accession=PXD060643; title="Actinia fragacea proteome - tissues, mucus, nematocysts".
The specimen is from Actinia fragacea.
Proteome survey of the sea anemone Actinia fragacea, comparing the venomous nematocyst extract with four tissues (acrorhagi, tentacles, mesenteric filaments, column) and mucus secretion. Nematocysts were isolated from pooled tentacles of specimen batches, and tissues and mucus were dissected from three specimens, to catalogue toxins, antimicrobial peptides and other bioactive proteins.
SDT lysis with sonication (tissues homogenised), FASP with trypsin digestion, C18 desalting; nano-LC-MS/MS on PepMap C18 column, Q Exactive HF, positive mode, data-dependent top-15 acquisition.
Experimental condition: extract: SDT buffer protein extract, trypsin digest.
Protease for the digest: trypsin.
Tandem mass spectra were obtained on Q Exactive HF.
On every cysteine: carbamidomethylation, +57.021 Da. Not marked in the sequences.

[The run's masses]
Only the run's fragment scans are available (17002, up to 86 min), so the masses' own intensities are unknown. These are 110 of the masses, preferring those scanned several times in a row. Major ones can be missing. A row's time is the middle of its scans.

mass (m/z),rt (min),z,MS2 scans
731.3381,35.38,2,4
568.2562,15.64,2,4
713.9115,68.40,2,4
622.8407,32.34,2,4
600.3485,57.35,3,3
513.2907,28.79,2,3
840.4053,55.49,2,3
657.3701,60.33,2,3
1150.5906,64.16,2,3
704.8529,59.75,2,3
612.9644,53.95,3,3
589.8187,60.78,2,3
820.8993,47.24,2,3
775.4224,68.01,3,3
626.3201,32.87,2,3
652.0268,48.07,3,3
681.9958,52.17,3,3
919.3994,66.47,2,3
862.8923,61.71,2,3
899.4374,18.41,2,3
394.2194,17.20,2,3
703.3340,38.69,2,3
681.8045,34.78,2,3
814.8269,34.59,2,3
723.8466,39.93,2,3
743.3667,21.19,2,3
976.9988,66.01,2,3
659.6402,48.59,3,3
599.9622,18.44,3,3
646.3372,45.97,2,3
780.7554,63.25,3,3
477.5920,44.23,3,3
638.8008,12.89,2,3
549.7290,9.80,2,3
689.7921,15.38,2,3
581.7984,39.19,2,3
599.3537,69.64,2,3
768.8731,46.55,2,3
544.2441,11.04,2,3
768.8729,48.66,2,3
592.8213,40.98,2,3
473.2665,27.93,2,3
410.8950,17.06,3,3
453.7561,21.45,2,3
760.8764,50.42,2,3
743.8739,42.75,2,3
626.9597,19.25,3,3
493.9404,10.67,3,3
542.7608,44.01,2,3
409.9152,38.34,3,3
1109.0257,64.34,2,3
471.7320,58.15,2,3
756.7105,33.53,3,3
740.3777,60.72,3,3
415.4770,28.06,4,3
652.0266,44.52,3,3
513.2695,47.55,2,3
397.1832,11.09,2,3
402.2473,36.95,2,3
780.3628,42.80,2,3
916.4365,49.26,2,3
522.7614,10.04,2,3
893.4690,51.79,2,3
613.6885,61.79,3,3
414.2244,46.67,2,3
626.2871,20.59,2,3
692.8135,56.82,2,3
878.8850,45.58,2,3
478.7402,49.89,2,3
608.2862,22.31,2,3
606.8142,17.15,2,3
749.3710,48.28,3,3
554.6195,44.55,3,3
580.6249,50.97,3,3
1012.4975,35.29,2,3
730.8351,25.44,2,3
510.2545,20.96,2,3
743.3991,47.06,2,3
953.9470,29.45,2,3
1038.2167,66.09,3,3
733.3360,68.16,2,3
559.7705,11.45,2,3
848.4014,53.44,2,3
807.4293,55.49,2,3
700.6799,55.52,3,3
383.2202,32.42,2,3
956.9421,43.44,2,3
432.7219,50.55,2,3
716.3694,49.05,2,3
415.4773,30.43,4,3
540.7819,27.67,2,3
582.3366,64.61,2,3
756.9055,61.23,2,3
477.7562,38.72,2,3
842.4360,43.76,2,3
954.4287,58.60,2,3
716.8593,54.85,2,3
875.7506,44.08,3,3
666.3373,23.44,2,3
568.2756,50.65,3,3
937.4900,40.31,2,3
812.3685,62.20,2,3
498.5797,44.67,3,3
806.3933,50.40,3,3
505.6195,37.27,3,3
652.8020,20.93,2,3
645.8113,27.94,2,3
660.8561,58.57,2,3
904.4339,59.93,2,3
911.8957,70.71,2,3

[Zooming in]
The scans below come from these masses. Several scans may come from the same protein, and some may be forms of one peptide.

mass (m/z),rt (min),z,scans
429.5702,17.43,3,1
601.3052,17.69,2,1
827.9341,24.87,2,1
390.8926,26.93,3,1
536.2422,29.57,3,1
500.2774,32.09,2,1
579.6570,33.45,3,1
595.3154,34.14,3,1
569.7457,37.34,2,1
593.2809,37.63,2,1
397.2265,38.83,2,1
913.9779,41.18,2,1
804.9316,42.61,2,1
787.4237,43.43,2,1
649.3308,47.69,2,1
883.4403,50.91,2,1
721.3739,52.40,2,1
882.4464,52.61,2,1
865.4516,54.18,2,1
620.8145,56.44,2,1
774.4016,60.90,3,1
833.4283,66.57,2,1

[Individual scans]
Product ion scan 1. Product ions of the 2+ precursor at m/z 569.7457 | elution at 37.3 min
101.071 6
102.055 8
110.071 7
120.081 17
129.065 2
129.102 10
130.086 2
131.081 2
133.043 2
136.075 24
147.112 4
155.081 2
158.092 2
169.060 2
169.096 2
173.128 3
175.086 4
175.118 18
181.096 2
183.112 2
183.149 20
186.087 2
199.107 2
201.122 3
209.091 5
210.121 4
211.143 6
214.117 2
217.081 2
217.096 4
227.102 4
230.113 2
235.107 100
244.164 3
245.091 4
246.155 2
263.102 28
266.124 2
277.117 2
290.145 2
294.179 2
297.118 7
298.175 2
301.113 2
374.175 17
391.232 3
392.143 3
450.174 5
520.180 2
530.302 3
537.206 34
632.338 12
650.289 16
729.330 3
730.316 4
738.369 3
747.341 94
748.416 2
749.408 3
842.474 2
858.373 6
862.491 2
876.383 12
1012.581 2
Proposed peptide: DFEPLSCDR - firm, 99%
From: Nesprin-1-like (LOC116308019, A0A6P8J3K3, Actinia tenebrosa)
Peak annotations: 102.06 = Imm-E | 120.08 = Imm-F | 133.04 = Imm-C(cam) | 158.09 = y1-NH3 | 173.13 = internal-LS-CO | 175.12 = y1 | 183.11 = internal-LS-H2O | 183.15 = internal-PL-CO | 199.11 = internal-EP-CO | 201.12 = internal-LS | 209.09 = internal-EP-H2O | 211.14 = internal-PL | 227.10 = internal-EP | 235.11 = a2 | 245.09 = b2-H2O | 263.10 = b2 | 277.12 = internal-FE | 290.15 = y2 | 298.18 = internal-PLS | 374.18 = y6^2 | 392.14 = b3 | 450.17 = y3 | 520.18 = y4-NH3 | 537.21 = y4 | 650.29 = y5 | 729.33 = y6-H2O | 730.32 = y6-NH3 | 747.34 = y6 | 858.37 = y7-H2O | 876.38 = y7

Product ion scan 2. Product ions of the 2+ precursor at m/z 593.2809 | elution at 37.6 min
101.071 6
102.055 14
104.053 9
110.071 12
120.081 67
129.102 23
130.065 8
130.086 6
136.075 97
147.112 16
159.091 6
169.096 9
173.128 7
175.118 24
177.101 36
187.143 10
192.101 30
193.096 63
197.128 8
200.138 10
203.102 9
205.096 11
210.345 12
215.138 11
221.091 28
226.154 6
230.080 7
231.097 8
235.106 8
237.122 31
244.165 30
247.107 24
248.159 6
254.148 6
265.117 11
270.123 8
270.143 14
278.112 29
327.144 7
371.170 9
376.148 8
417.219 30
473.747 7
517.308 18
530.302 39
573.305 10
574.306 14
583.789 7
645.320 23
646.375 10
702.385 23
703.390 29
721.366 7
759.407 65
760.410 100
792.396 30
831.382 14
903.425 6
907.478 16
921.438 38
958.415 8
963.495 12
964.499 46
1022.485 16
Proposed peptide: YTEFDLGANR - firm, 99%
From: Lysosomal aspartic protease-like (LOC116286470, A0A6P8H8V3, Actinia tenebrosa)
Peak annotations: 102.06 = Imm-E | 120.08 = Imm-F | 136.08 = Imm-Y | 175.12 = y1 | 237.12 = a2 | 247.11 = b2-H2O | 265.12 = b2 | 376.15 = b3-H2O | 417.22 = y4 | 530.30 = y5 | 792.40 = y7 | 903.43 = y8-H2O | 921.44 = y8 | 1022.49 = y9

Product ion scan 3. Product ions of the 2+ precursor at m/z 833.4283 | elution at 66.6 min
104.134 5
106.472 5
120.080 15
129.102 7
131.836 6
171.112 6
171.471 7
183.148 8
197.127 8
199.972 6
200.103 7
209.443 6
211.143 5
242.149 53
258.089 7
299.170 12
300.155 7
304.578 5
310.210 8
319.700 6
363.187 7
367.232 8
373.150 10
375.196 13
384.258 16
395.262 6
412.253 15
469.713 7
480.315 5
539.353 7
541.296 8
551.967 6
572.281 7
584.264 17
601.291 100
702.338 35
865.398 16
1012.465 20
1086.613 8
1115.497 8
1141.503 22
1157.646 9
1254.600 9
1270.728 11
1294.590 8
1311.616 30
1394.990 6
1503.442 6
Proposed peptide: AGLLGLEFYTPENNK - firm, 99%
From: Dipeptidyl peptidase 3 (LOC116306260, A0A6P8IXL7, Actinia tenebrosa)
Peak annotations: 120.08 = Imm-F | 129.10 = y1-H2O | 171.11 = internal-GL | 242.15 = b3 | 300.16 = internal-GLE | 375.20 = y3 | 384.26 = a5 | 412.25 = b5 | 584.26 = y5-NH3 | 601.29 = y5 | 702.34 = y6 | 865.40 = y7 | 1012.47 = y8 | 1141.50 = y9 | 1254.60 = y10 | 1294.59 = y11-NH3 | 1311.62 = y11

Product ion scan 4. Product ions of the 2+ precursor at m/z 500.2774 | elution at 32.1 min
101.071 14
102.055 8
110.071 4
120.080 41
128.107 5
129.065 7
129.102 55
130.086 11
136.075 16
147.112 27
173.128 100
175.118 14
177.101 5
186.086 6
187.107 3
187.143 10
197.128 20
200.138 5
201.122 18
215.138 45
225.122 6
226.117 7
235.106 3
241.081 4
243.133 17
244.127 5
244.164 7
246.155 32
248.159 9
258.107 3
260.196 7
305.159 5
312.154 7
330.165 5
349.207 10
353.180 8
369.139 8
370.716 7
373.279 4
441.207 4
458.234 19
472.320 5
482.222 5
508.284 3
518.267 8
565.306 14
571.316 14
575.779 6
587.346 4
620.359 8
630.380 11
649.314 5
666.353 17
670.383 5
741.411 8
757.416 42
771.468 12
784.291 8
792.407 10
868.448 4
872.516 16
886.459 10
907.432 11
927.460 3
Proposed peptide: IESVLPDAR - firm, 99%
From: Nesprin-1-like (LOC116308019, A0A6P8J3K3, Actinia tenebrosa)
Peak annotations: 102.06 = Imm-E | 175.12 = y1 | 215.14 = a2 | 225.12 = b2-H2O | 243.13 = b2 | 246.16 = y2 | 312.15 = b3-H2O | 330.17 = b3 | 441.21 = y4-NH3 | 458.23 = y4 | 571.32 = y5 | 670.38 = y6 | 757.42 = y7 | 868.45 = y8-H2O | 886.46 = y8

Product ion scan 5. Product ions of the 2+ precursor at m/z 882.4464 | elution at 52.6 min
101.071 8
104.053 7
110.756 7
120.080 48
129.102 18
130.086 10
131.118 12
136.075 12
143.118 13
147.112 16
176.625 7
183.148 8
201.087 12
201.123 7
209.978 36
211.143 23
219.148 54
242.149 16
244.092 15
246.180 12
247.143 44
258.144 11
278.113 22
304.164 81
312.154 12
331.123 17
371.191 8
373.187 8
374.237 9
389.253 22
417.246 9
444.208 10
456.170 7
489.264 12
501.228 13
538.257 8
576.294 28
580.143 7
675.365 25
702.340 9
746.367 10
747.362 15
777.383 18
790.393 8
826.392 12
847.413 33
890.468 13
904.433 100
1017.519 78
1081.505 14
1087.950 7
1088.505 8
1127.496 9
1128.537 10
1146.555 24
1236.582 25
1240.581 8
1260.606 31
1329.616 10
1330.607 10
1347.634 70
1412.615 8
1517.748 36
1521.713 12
Proposed peptide: FVGLSNELGGDVSDQVK - firm, 99%
From: Adenylyl cyclase-associated protein (LOC116292297, A0A6P8HGA7, Actinia tenebrosa)
Peak annotations: 101.07 = Imm-Q | 120.08 = Imm-F | 129.10 = y1-H2O | 130.09 = y1-NH3 | 147.11 = y1 | 201.12 = internal-LS | 219.15 = a2 | 244.09 = internal-NE | 246.18 = y2 | 247.14 = b2 | 258.14 = internal-GLS | 304.16 = b3 | 331.12 = internal-SNE | 374.24 = y3 | 389.25 = a4 | 417.25 = b4 | 444.21 = y9-NH3^2 | 489.26 = y4 | 576.29 = y5 | 675.37 = y6 | 747.36 = b7 | 790.39 = y7 | 847.41 = y8 | 904.43 = y9 | 1017.52 = y10 | 1128.54 = y11-H2O | 1146.56 = y11 | 1260.61 = y12 | 1329.62 = y13-H2O | 1330.61 = y13-NH3 | 1347.63 = y13 | 1517.75 = y15

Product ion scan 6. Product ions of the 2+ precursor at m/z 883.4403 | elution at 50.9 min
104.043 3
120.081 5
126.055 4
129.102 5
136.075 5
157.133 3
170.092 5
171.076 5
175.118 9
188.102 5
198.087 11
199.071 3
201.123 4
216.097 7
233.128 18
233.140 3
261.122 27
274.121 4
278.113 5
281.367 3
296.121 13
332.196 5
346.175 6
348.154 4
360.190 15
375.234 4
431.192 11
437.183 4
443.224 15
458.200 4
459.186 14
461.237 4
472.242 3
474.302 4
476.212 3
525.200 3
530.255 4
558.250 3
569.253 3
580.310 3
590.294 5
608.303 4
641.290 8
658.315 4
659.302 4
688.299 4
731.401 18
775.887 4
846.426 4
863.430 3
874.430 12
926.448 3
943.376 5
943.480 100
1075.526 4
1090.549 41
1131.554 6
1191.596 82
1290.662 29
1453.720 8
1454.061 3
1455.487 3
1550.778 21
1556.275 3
Proposed peptide: QSPYVTFPDQEVTVR - firm, 99%
From: Nesprin-1-like (LOC116308019, A0A6P8J3K3, Actinia tenebrosa)
Peak annotations: 120.08 = Imm-F | 136.08 = Imm-Y | 175.12 = y1 | 188.10 = a2 | 198.09 = b2-H2O | 199.07 = b2-NH3 | 201.12 = internal-VT | 216.10 = b2 | 233.13 = internal-PY-CO | 261.12 = internal-PY | 296.12 = b3-NH3 | 346.18 = internal-TFP | 348.15 = internal-SPY | 360.19 = internal-PYV | 375.23 = y3 | 458.20 = b4-H2O | 459.19 = b4-NH3 | 461.24 = internal-PYVT | 472.24 = y8^2 | 474.30 = y4 | 476.21 = b4 | 558.25 = b5-NH3 | 569.25 = internal-PDQEV | 608.30 = internal-PYVTF | 658.32 = b6-H2O | 659.30 = b6-NH3 | 731.40 = y6 | 775.89 = y13^2 | 846.43 = y7 | 874.43 = precursor-H2O^2 | 926.45 = y8-NH3 | 943.48 = y8 | 1090.55 = y9 | 1191.60 = y10 | 1290.66 = y11 | 1453.72 = y12 | 1550.78 = y13

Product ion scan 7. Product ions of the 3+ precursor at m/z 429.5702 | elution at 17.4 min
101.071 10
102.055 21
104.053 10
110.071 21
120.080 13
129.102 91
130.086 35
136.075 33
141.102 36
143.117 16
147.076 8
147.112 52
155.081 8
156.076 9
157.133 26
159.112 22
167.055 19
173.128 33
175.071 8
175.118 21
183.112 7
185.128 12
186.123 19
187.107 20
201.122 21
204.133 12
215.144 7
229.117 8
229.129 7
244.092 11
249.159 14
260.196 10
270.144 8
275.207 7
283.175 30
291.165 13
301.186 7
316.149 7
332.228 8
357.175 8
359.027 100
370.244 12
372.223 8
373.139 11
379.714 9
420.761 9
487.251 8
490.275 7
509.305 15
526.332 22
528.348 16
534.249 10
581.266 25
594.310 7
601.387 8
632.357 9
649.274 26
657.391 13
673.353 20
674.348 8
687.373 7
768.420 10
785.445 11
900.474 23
Proposed peptide: unknown

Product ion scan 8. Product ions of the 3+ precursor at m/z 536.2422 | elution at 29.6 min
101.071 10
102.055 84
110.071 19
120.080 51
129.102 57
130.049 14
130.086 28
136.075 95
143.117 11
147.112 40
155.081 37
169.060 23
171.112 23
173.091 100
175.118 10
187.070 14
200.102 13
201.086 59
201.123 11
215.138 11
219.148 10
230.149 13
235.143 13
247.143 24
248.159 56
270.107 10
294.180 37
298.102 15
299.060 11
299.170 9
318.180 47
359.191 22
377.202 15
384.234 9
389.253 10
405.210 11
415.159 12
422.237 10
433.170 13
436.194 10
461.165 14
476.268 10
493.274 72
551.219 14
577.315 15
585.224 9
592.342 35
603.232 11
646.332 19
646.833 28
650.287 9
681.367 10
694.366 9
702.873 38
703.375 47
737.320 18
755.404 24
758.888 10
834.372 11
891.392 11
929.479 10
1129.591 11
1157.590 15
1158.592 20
Proposed peptide: HGFCTLGPSVDCTR - good, 90%
From: Uncharacterized protein LOC116288363 (LOC116288363, A0A6P8H3P5, Actinia tenebrosa)
Peak annotations: 110.07 = Imm-H | 120.08 = Imm-F | 175.12 = y1 | 436.19 = y3 | 551.22 = y4 | 585.22 = b5-H2O | 603.23 = b5 | 650.29 = y5 | 737.32 = y6 | 834.37 = y7 | 891.39 = y8
Probably co-isolated: AEINRPAEFTVETK, 3+, precursor 535.61. Ions: 147.11 = y1 | 201.09 = b2 | 248.16 = y2 | 377.20 = y3 | 476.27 = y4 | 577.32 = y5 | 681.37 = b6

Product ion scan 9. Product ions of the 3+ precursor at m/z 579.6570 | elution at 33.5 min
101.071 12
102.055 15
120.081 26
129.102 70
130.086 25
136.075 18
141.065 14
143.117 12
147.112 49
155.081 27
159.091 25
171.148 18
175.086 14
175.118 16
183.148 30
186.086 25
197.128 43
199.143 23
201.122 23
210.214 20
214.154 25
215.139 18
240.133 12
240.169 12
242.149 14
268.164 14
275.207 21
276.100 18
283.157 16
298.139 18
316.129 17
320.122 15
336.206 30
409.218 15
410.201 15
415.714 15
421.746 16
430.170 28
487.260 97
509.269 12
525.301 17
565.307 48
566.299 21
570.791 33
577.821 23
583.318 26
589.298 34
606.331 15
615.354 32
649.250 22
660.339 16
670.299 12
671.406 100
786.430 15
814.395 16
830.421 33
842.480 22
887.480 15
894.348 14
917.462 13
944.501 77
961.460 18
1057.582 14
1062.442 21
Proposed peptide: QLANVGPIGTDPEAVKK - firm, 99%
From: Nesprin-1-like (LOC116308019, A0A6P8J3K3, Actinia tenebrosa)
Peak annotations: 101.07 = a1 | 102.06 = Imm-E | 129.10 = y1-H2O | 130.09 = y1-NH3 | 147.11 = y1 | 214.15 = a2 | 242.15 = b2 | 268.16 = internal-GPI | 275.21 = y2 | 298.14 = internal-PEA | 336.21 = y6^2 | 409.22 = b4-H2O | 410.20 = b4-NH3 | 509.27 = b5-NH3 | 525.30 = internal-PEAVK | 565.31 = b6-H2O | 577.82 = y11^2 | 583.32 = b6 | 606.33 = y12^2 | 671.41 = y6 | 786.43 = y7 | 887.48 = y8 | 944.50 = y9 | 1057.58 = y10

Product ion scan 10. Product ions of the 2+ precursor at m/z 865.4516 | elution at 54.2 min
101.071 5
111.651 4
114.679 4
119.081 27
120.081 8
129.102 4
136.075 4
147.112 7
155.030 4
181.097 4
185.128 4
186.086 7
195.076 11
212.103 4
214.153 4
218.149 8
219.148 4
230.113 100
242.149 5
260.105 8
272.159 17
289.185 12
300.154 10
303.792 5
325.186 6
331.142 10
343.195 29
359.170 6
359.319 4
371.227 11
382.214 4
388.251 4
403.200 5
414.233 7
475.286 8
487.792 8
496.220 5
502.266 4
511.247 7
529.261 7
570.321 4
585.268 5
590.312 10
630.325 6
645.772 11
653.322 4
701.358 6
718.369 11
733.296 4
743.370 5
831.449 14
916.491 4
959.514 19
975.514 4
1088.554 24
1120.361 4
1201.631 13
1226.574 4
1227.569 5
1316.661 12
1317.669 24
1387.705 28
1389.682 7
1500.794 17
Proposed peptide: TQLADVE(me)QLQDSVAAK - speculative, 25%; anything else - fair, 75%
From: Nesprin-1-like (LOC116308019, A0A6P8J3K3, Actinia tenebrosa), if the peptide is right
Peak annotations: 101.07 = Imm-Q | 129.10 = y1-H2O | 147.11 = y1 | 185.13 = internal-LA | 212.10 = b2-H2O | 214.15 = internal-QL-CO | 218.15 = y2 | 230.11 = b2 | 242.15 = internal-QL | 272.16 = y3-NH3 | 289.19 = y3 | 300.15 = internal-LAD | 325.19 = b3-H2O | 343.20 = b3 | 371.23 = y4-NH3 | 388.25 = y4 | 414.23 = b4 | 475.29 = y5 | 511.25 = b5-H2O | 529.26 = b5 | 590.31 = y6 | 718.37 = y7 | 831.45 = y8 | 959.51 = y9 | 1201.63 = y11 | 1316.66 = y12 | 1387.71 = y13 | 1500.79 = y14

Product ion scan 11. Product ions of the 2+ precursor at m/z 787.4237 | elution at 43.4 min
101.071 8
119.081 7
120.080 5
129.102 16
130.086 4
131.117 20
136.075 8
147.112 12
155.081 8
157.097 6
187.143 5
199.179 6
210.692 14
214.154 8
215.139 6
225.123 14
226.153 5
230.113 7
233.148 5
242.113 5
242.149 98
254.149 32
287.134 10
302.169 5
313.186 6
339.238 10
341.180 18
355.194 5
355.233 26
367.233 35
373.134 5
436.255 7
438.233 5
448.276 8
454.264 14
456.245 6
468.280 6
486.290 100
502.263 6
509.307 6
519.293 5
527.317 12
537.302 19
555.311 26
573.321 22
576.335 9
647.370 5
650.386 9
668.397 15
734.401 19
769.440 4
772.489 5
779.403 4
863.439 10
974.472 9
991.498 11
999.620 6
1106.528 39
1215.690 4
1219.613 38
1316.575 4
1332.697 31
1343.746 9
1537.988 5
Proposed peptide: LQILDQESAQSTLK - firm, 99%
From: Nesprin-1-like (LOC116308019, A0A6P8J3K3, Actinia tenebrosa)
Peak annotations: 101.07 = Imm-Q | 129.10 = y1-H2O | 130.09 = y1-NH3 | 147.11 = y1 | 214.15 = a2 | 225.12 = b2-NH3 | 242.15 = b2 | 287.13 = internal-SAQ | 302.17 = internal-STL | 355.23 = b3 | 373.13 = internal-DQE | 448.28 = y4 | 576.34 = y5 | 647.37 = y6 | 734.40 = y7 | 863.44 = y8 | 974.47 = y9-NH3 | 991.50 = y9 | 1106.53 = y10 | 1219.61 = y11 | 1332.70 = y12

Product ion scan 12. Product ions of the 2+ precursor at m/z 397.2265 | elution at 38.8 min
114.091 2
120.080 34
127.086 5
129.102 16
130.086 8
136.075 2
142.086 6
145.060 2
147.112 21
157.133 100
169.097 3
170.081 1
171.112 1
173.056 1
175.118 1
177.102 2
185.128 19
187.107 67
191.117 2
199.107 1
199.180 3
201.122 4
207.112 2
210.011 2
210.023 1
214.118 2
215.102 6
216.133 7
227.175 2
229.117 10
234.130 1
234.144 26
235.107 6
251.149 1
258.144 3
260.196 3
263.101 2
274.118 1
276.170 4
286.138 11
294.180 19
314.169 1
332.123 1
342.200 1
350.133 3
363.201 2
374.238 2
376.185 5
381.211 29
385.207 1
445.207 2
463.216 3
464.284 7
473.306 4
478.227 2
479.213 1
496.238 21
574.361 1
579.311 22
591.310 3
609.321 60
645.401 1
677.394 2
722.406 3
Proposed peptide: ALIDSFK - firm, 99%
From: Vesicular inhibitory amino acid transporter-like (LOC116302869, A0A6P8IMQ4, Actinia tenebrosa)
Peak annotations: 120.08 = Imm-F | 129.10 = y1-H2O | 130.09 = y1-NH3 | 147.11 = y1 | 157.13 = a2 | 185.13 = b2 | 199.18 = internal-LI-CO | 201.12 = internal-ID-CO | 207.11 = internal-SF-CO | 227.18 = internal-LI | 229.12 = internal-ID | 235.11 = internal-SF | 276.17 = y2-H2O | 294.18 = y2 | 332.12 = internal-DSF-H2O | 342.20 = internal-LID | 350.13 = internal-DSF | 363.20 = y3-H2O | 381.21 = y3 | 463.22 = internal-IDSF | 478.23 = y4-H2O | 479.21 = y4-NH3 | 496.24 = y4 | 591.31 = y5-H2O | 609.32 = y5 | 722.41 = y6

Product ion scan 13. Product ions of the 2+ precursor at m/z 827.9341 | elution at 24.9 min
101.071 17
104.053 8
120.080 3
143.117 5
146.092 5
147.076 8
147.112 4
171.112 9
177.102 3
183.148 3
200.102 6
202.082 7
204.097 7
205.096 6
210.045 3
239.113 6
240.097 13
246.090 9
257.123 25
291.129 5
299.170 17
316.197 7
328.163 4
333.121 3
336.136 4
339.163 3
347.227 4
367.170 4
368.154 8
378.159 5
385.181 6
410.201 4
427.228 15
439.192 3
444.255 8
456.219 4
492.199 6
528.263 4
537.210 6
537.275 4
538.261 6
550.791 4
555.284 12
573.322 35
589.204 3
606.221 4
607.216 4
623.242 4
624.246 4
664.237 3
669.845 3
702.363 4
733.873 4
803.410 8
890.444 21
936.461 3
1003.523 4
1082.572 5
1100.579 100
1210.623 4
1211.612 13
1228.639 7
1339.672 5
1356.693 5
Proposed peptide: VAQQQPISTEPETVK - firm, 99%
From: Nesprin-1-like (LOC116308019, A0A6P8J3K3, Actinia tenebrosa)
Peak annotations: 101.07 = Imm-Q | 143.12 = a2 | 147.11 = y1 | 171.11 = b2 | 200.10 = internal-AQ | 257.12 = internal-QQ | 299.17 = b3 | 347.23 = y3 | 385.18 = internal-QQQ | 410.20 = b4-NH3 | 427.23 = b4 | 456.22 = internal-AQQQ | 528.26 = internal-PISTE | 537.28 = b5-H2O | 538.26 = b5-NH3 | 550.79 = y10^2 | 555.28 = b5 | 573.32 = y5 | 669.85 = y12-H2O^2 | 702.36 = y6 | 733.87 = y13-H2O^2 | 803.41 = y7 | 890.44 = y8 | 1003.52 = y9 | 1082.57 = y10-H2O | 1100.58 = y10 | 1210.62 = y11-H2O | 1211.61 = y11-NH3 | 1228.64 = y11 | 1339.67 = y12-NH3 | 1356.69 = y12

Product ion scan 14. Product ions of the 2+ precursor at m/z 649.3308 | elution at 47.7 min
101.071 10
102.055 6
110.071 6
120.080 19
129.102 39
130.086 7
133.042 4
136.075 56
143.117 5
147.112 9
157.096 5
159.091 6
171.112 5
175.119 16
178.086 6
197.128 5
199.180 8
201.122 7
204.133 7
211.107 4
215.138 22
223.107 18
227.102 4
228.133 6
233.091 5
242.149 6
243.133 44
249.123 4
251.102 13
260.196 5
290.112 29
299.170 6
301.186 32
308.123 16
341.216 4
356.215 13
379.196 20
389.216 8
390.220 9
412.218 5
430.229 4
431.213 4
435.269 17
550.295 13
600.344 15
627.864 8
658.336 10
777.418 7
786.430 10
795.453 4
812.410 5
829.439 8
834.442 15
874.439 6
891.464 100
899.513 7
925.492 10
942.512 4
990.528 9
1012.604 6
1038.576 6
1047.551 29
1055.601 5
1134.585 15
Proposed peptide: YSGVGGQVDFLR - firm, 99%
From: Uncharacterized protein LOC116288363 (LOC116288363, A0A6P8H3P5, Actinia tenebrosa)
Peak annotations: 101.07 = Imm-Q | 120.08 = Imm-F | 129.10 = internal-GV-CO | 136.08 = Imm-Y | 157.10 = internal-GV | 175.12 = y1 | 223.11 = a2 | 228.13 = internal-QV | 233.09 = b2-H2O | 251.10 = b2 | 290.11 = b3-H2O | 308.12 = b3 | 389.22 = y6^2 | 435.27 = y3 | 550.30 = y4 | 777.42 = y6 | 834.44 = y7 | 874.44 = y8-NH3 | 891.46 = y8 | 990.53 = y9 | 1047.55 = y10 | 1134.59 = y11

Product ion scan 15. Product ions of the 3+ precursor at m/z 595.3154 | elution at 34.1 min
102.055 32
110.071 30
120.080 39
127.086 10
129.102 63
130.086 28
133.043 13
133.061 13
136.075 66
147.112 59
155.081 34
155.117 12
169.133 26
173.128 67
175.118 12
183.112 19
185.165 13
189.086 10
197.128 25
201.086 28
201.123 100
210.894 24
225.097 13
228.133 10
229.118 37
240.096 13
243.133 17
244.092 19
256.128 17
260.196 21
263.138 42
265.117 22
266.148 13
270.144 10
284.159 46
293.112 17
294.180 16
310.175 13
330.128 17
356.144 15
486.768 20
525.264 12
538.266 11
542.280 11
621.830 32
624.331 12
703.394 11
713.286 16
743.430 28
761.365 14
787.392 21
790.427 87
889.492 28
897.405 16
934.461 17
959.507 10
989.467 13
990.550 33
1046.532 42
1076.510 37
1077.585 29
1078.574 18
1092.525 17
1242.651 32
Proposed peptide: VEAELPVSSEPEEIKK - good, 90%
From: Nesprin-1-like (LOC116308019, A0A6P8J3K3, Actinia tenebrosa)
Peak annotations: 102.06 = Imm-E | 129.10 = y1-H2O | 130.09 = y1-NH3 | 147.11 = y1 | 201.12 = a2 | 229.12 = b2 | 266.15 = internal-PVS-H2O | 284.16 = internal-PVS | 330.13 = internal-EAE | 356.14 = internal-EPE | 542.28 = b5 | 621.83 = y11^2 | 743.43 = y6 | 959.51 = y8 | 1046.53 = y9 | 1242.65 = y11

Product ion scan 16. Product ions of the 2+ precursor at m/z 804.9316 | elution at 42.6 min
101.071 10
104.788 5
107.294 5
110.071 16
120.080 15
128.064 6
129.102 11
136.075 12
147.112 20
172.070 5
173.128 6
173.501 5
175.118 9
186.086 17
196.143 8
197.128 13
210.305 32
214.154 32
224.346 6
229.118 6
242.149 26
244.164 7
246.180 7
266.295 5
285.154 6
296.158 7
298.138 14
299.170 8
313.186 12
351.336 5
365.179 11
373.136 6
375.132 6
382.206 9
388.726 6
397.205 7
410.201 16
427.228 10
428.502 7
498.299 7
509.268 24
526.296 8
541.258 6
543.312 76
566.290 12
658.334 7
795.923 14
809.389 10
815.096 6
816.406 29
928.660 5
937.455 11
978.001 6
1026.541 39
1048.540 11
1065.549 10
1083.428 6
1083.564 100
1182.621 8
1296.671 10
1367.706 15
Relative to scan 9, the neutral mass is about 128.10 Da lighter. Shared peaks include scan 9's b2 and y1. Shifted by that mass: that scan's y6 to 543.31 (y5 here), y7 to 658.33 (y6 here), y9 to 816.41 (y8 here).
Proposed peptide: QLANVGPIGTDPEAVK - firm, 99%
From: Nesprin-1-like (LOC116308019, A0A6P8J3K3, Actinia tenebrosa)
Peak annotations: 101.07 = a1 | 129.10 = y1-H2O | 147.11 = y1 | 186.09 = internal-AN | 214.15 = a2 | 242.15 = b2 | 246.18 = y2 | 285.15 = internal-ANV | 296.16 = b3-NH3 | 298.14 = internal-PEA | 299.17 = internal-LAN | 313.19 = b3 | 397.21 = internal-PEAV | 410.20 = b4-NH3 | 427.23 = b4 | 498.30 = a5 | 509.27 = b5-NH3 | 526.30 = b5 | 543.31 = y5 | 566.29 = b6-NH3 | 658.33 = y6 | 795.92 = precursor-H2O^2 | 816.41 = y8 | 1026.54 = y10 | 1048.54 = b11-H2O | 1065.55 = y11-H2O | 1083.56 = y11 | 1182.62 = y12 | 1296.67 = y13 | 1367.71 = y14

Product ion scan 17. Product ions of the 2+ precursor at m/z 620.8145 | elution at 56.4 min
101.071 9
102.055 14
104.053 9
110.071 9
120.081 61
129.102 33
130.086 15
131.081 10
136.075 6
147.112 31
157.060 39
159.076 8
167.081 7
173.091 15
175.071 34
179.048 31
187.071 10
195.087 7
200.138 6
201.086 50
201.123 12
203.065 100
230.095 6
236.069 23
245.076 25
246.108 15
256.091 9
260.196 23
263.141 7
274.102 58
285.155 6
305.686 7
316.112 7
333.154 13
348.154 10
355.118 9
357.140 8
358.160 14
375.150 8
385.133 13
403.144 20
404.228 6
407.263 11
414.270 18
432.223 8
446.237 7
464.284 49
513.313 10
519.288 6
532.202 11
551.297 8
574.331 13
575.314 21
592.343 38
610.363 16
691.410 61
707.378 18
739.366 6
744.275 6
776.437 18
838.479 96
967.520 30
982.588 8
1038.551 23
Proposed peptide: SDAEFVQGFLK - firm, 99%
From: Dipeptidyl peptidase 3 (LOC116306260, A0A6P8IXL7, Actinia tenebrosa)
Peak annotations: 101.07 = Imm-Q | 102.06 = Imm-E | 120.08 = Imm-F | 129.10 = y1-H2O | 130.09 = y1-NH3 | 147.11 = y1 | 159.08 = internal-DA-CO | 173.09 = internal-AE-CO | 175.07 = a2 | 187.07 = internal-DA | 201.09 = internal-AE | 203.07 = b2 | 246.11 = a3 | 256.09 = b3-H2O | 260.20 = y2 | 274.10 = b3 | 285.16 = internal-VQG | 316.11 = internal-DAE | 333.15 = internal-QGF | 348.15 = internal-AEF | 375.15 = a4 | 385.13 = b4-H2O | 403.14 = b4 | 407.26 = y3 | 432.22 = internal-FVQG | 446.24 = internal-QGFL | 464.28 = y4 | 532.20 = b5-H2O | 575.31 = y5-NH3 | 592.34 = y5 | 691.41 = y6 | 838.48 = y7 | 967.52 = y8 | 1038.55 = y9

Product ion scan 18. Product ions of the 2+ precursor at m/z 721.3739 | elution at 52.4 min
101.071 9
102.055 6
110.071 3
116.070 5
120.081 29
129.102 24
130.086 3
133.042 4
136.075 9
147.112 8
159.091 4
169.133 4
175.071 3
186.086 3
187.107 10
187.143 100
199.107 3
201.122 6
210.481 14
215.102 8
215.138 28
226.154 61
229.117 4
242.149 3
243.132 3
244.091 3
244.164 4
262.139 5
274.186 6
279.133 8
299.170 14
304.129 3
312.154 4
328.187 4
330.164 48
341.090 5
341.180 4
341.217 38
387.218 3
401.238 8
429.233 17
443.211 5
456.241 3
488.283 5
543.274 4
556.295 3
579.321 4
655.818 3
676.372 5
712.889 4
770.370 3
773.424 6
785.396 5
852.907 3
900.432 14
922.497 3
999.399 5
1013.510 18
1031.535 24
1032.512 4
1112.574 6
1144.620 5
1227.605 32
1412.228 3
Proposed peptide: TIDVIDIESDPKP - firm, 99%
From: Antho-RFamide neuropeptides type 2-like isoform X1 (LOC116295815, A0A6P8I4A8, Actinia tenebrosa)
Peak annotations: 102.06 = Imm-E | 116.07 = y1 | 187.11 = internal-DV-CO | 187.14 = a2 | 201.12 = internal-ID-CO | 215.10 = internal-DV | 215.14 = b2 | 226.15 = y2-H2O | 229.12 = internal-ID | 243.13 = internal-IE | 244.16 = y2 | 312.15 = b3-H2O | 328.19 = internal-IDV | 330.16 = b3 | 341.18 = internal-DPK | 341.22 = y3 | 401.24 = a4 | 429.23 = b4 | 443.21 = internal-DVID | 456.24 = y4 | 543.27 = y5 | 785.40 = y7 | 900.43 = y8 | 1013.51 = y9 | 1112.57 = y10 | 1227.61 = y11

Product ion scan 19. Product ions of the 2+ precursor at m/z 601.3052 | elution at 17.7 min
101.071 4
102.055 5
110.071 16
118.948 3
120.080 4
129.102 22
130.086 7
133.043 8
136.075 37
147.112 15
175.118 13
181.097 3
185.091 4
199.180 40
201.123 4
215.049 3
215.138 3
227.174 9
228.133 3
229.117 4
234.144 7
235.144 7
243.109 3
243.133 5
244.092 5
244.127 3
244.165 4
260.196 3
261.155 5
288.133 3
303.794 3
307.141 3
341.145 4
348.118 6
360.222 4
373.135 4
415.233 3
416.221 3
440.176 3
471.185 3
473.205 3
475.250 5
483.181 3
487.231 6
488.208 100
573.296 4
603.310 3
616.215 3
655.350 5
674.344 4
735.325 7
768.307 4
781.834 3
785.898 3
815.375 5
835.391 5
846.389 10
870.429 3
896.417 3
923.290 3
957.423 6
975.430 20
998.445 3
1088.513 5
Proposed peptide: IIEGDAQDVNK - firm, 99%
From: Nesprin-1-like (LOC116308019, A0A6P8J3K3, Actinia tenebrosa)
Peak annotations: 101.07 = Imm-Q | 102.06 = Imm-E | 129.10 = y1-H2O | 130.09 = y1-NH3 | 147.11 = y1 | 199.18 = a2 | 227.17 = b2 | 244.09 = internal-GDA | 244.13 = y2-NH3 | 261.16 = y2 | 360.22 = y3 | 373.14 = internal-EGDA | 475.25 = y4 | 603.31 = y5 | 674.34 = y6 | 846.39 = y8 | 957.42 = y9-H2O | 975.43 = y9 | 1088.51 = y10

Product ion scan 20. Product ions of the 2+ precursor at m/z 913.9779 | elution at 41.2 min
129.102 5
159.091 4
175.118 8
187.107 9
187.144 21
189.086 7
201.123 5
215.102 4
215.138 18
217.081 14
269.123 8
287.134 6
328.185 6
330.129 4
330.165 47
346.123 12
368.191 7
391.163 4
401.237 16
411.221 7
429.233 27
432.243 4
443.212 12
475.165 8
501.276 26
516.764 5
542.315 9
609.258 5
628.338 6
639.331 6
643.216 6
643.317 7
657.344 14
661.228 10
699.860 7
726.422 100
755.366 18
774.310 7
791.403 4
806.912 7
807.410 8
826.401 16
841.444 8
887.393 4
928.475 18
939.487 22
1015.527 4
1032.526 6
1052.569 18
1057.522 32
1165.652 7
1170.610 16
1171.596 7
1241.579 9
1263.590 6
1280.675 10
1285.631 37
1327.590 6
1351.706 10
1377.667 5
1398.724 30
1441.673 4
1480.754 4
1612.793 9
Against scan 18, the neutral mass is about 385.21 Da heavier. The peaks in common include scan 18's b2, b3 and b4. Shifted by that mass: scan 18's y1 to 501.28 (y4 here), y3 to 726.42 (y6 here), y4 to 841.44 (y7 here), y5 to 928.48 (y8 here), y7 to 1170.61 (y10 here).
Proposed peptide: TIDVIDIESDPKPQTR - firm, 99%
From: Antho-RFamide neuropeptides type 2-like isoform X1 (LOC116295815, A0A6P8I4A8, Actinia tenebrosa)
Peak annotations: 175.12 = y1 | 187.11 = internal-DV-CO | 187.14 = a2 | 189.09 = internal-ES-CO | 215.10 = internal-DV | 215.14 = b2 | 217.08 = internal-ES | 328.19 = internal-IDV | 330.17 = b3 | 401.24 = a4 | 411.22 = b4-H2O | 429.23 = b4 | 443.21 = internal-DVID | 501.28 = y4 | 542.32 = b5 | 639.33 = b6-H2O | 643.32 = y11^2 | 657.34 = b6 | 699.86 = y12^2 | 726.42 = y6 | 806.91 = y14^2 | 807.41 = y14^2 isotope | 841.44 = y7 | 928.48 = y8 | 1057.52 = y9 | 1170.61 = y10 | 1285.63 = y11 | 1398.72 = y12 | 1480.75 = y13-NH3 | 1612.79 = y14

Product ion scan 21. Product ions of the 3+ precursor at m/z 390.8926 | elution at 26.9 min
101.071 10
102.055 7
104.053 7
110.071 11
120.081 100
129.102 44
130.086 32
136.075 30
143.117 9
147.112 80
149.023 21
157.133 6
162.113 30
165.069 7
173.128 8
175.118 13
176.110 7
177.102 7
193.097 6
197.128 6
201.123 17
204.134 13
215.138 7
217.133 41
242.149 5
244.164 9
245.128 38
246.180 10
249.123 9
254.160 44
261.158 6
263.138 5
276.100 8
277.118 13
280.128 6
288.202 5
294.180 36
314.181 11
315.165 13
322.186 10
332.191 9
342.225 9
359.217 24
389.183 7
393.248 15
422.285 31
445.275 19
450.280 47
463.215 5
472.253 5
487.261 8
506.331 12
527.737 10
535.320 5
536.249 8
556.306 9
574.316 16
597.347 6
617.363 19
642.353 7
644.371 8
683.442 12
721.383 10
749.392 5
Proposed peptide: RPPVFELQGK - firm, 99%
From: Adenylyl cyclase-associated protein (LOC116292297, A0A6P8HGA7, Actinia tenebrosa)
Peak annotations: 101.07 = Imm-Q | 102.06 = Imm-E | 120.08 = Imm-F | 129.10 = y1-H2O | 130.09 = y1-NH3 | 147.11 = y1 | 176.11 = b3^2 | 197.13 = internal-PV | 204.13 = y2 | 217.13 = b4-NH3^2 | 242.15 = internal-LQ | 249.12 = internal-FE-CO | 254.16 = b2 | 277.12 = internal-FE | 294.18 = internal-PPV | 314.18 = y3-H2O | 315.17 = y3-NH3 | 332.19 = y3 | 422.29 = a4 | 445.28 = y4 | 450.28 = b4 | 556.31 = y5-H2O | 574.32 = y5 | 597.35 = b5 | 721.38 = y6

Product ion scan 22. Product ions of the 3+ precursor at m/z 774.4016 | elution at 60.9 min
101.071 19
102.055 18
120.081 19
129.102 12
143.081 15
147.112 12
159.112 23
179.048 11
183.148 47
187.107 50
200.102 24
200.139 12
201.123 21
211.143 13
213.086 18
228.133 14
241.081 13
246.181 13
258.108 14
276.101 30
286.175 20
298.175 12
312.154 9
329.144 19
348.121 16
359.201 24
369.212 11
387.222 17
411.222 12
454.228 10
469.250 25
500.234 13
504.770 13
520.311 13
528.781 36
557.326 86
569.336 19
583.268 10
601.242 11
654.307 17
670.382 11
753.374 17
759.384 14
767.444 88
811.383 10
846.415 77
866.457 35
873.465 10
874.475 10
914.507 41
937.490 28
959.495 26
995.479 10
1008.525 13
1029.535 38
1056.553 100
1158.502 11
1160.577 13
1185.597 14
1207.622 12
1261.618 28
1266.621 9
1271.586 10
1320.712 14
Proposed peptide: LPDIQEAVAAQEPISSDPDVVK - firm, 99%
From: Nesprin-1-like (LOC116308019, A0A6P8J3K3, Actinia tenebrosa)
Peak annotations: 101.07 = Imm-Q | 102.06 = Imm-E | 129.10 = y1-H2O | 147.11 = y1 | 183.15 = a2 | 211.14 = b2 | 246.18 = y2 | 298.18 = a3 | 312.15 = internal-PDV | 329.14 = internal-QEA | 411.22 = internal-PDVV | 454.23 = internal-PDIQ | 500.23 = internal-PISSD | 528.78 = y10^2 | 557.33 = y5 | 583.27 = internal-PDIQE | 654.31 = internal-PDIQEA | 759.38 = y7 | 846.42 = y8 | 866.46 = b8 | 937.49 = b9 | 959.50 = y9 | 1008.53 = b10 | 1056.55 = y10 | 1185.60 = y11

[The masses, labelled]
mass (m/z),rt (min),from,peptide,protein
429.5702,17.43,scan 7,not assigned,-
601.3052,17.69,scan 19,IIEGDAQDVNK,Nesprin-1-like (A0A6P8J3K3)
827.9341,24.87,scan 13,VAQQQPISTEPETVK,Nesprin-1-like (A0A6P8J3K3)
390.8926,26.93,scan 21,RPPVFELQGK,Adenylyl cyclase-associated protein (A0A6P8HGA7)
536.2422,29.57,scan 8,HGFCTLGPSVDCTR,Uncharacterized protein LOC116288363 (A0A6P8H3P5)
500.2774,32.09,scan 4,IESVLPDAR,Nesprin-1-like (A0A6P8J3K3)
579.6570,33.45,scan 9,QLANVGPIGTDPEAVKK,Nesprin-1-like (A0A6P8J3K3)
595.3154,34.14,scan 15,VEAELPVSSEPEEIKK,Nesprin-1-like (A0A6P8J3K3)
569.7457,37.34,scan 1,DFEPLSCDR,Nesprin-1-like (A0A6P8J3K3)
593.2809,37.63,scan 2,YTEFDLGANR,Lysosomal aspartic protease-like (A0A6P8H8V3)
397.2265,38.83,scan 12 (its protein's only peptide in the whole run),ALIDSFK,Vesicular inhibitory amino acid transporter-like (A0A6P8IMQ4) (rests on one peptide)
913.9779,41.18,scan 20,TIDVIDIESDPKPQTR,Antho-RFamide neuropeptides type 2-like isoform X1 (A0A6P8I4A8)
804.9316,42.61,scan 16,QLANVGPIGTDPEAVK,Nesprin-1-like (A0A6P8J3K3)
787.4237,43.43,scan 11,LQILDQESAQSTLK,Nesprin-1-like (A0A6P8J3K3)
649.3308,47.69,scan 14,YSGVGGQVDFLR,Uncharacterized protein LOC116288363 (A0A6P8H3P5)
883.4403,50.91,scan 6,QSPYVTFPDQEVTVR,Nesprin-1-like (A0A6P8J3K3)
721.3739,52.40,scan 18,TIDVIDIESDPKP,Antho-RFamide neuropeptides type 2-like isoform X1 (A0A6P8I4A8)
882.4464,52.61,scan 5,FVGLSNELGGDVSDQVK,Adenylyl cyclase-associated protein (A0A6P8HGA7)
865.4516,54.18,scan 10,TQLADVE(me)QLQDSVAAK (only a guess),"Nesprin-1-like (A0A6P8J3K3), if the peptide is right"
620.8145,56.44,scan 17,SDAEFVQGFLK,Dipeptidyl peptidase 3 (A0A6P8IXL7)
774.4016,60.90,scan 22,LPDIQEAVAAQEPISSDPDVVK,Nesprin-1-like (A0A6P8J3K3)
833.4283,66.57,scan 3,AGLLGLEFYTPENNK,Dipeptidyl peptidase 3 (A0A6P8IXL7)

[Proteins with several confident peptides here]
- Scans 1, 4, 6, 9, 11, 13, 15, 16, 19 and 22: 10 peptides of Nesprin-1-like (LOC116308019, A0A6P8J3K3, Actinia tenebrosa). These scans cover residues 1077-1090, 3709-3723, 6383-6398, 8335-8343, 9021-9035, 9296-9306, 9454-9475, 9684-9692 and 9900-9916 of its 13081 residues. Scan 10 may belong here too.
- Scans 3 and 17: 2 peptides of Dipeptidyl peptidase 3 (LOC116306260, A0A6P8IXL7, Actinia tenebrosa). These scans cover residues 189-199 and 560-574 of its 731 residues.
- Scans 5 and 21: 2 peptides of Adenylyl cyclase-associated protein (LOC116292297, A0A6P8HGA7, Actinia tenebrosa). These scans cover residues 50-66 and 306-315 of its 461 residues.
- Scans 8 and 14: 2 peptides of Uncharacterized protein LOC116288363 (LOC116288363, A0A6P8H3P5, Actinia tenebrosa). These scans cover residues 178-191 and 381-392 of its 487 residues.
- Scans 18 and 20: 2 peptides of Antho-RFamide neuropeptides type 2-like isoform X1 (LOC116295815, A0A6P8I4A8, Actinia tenebrosa). These scans cover residues 371-386 of its 416 residues.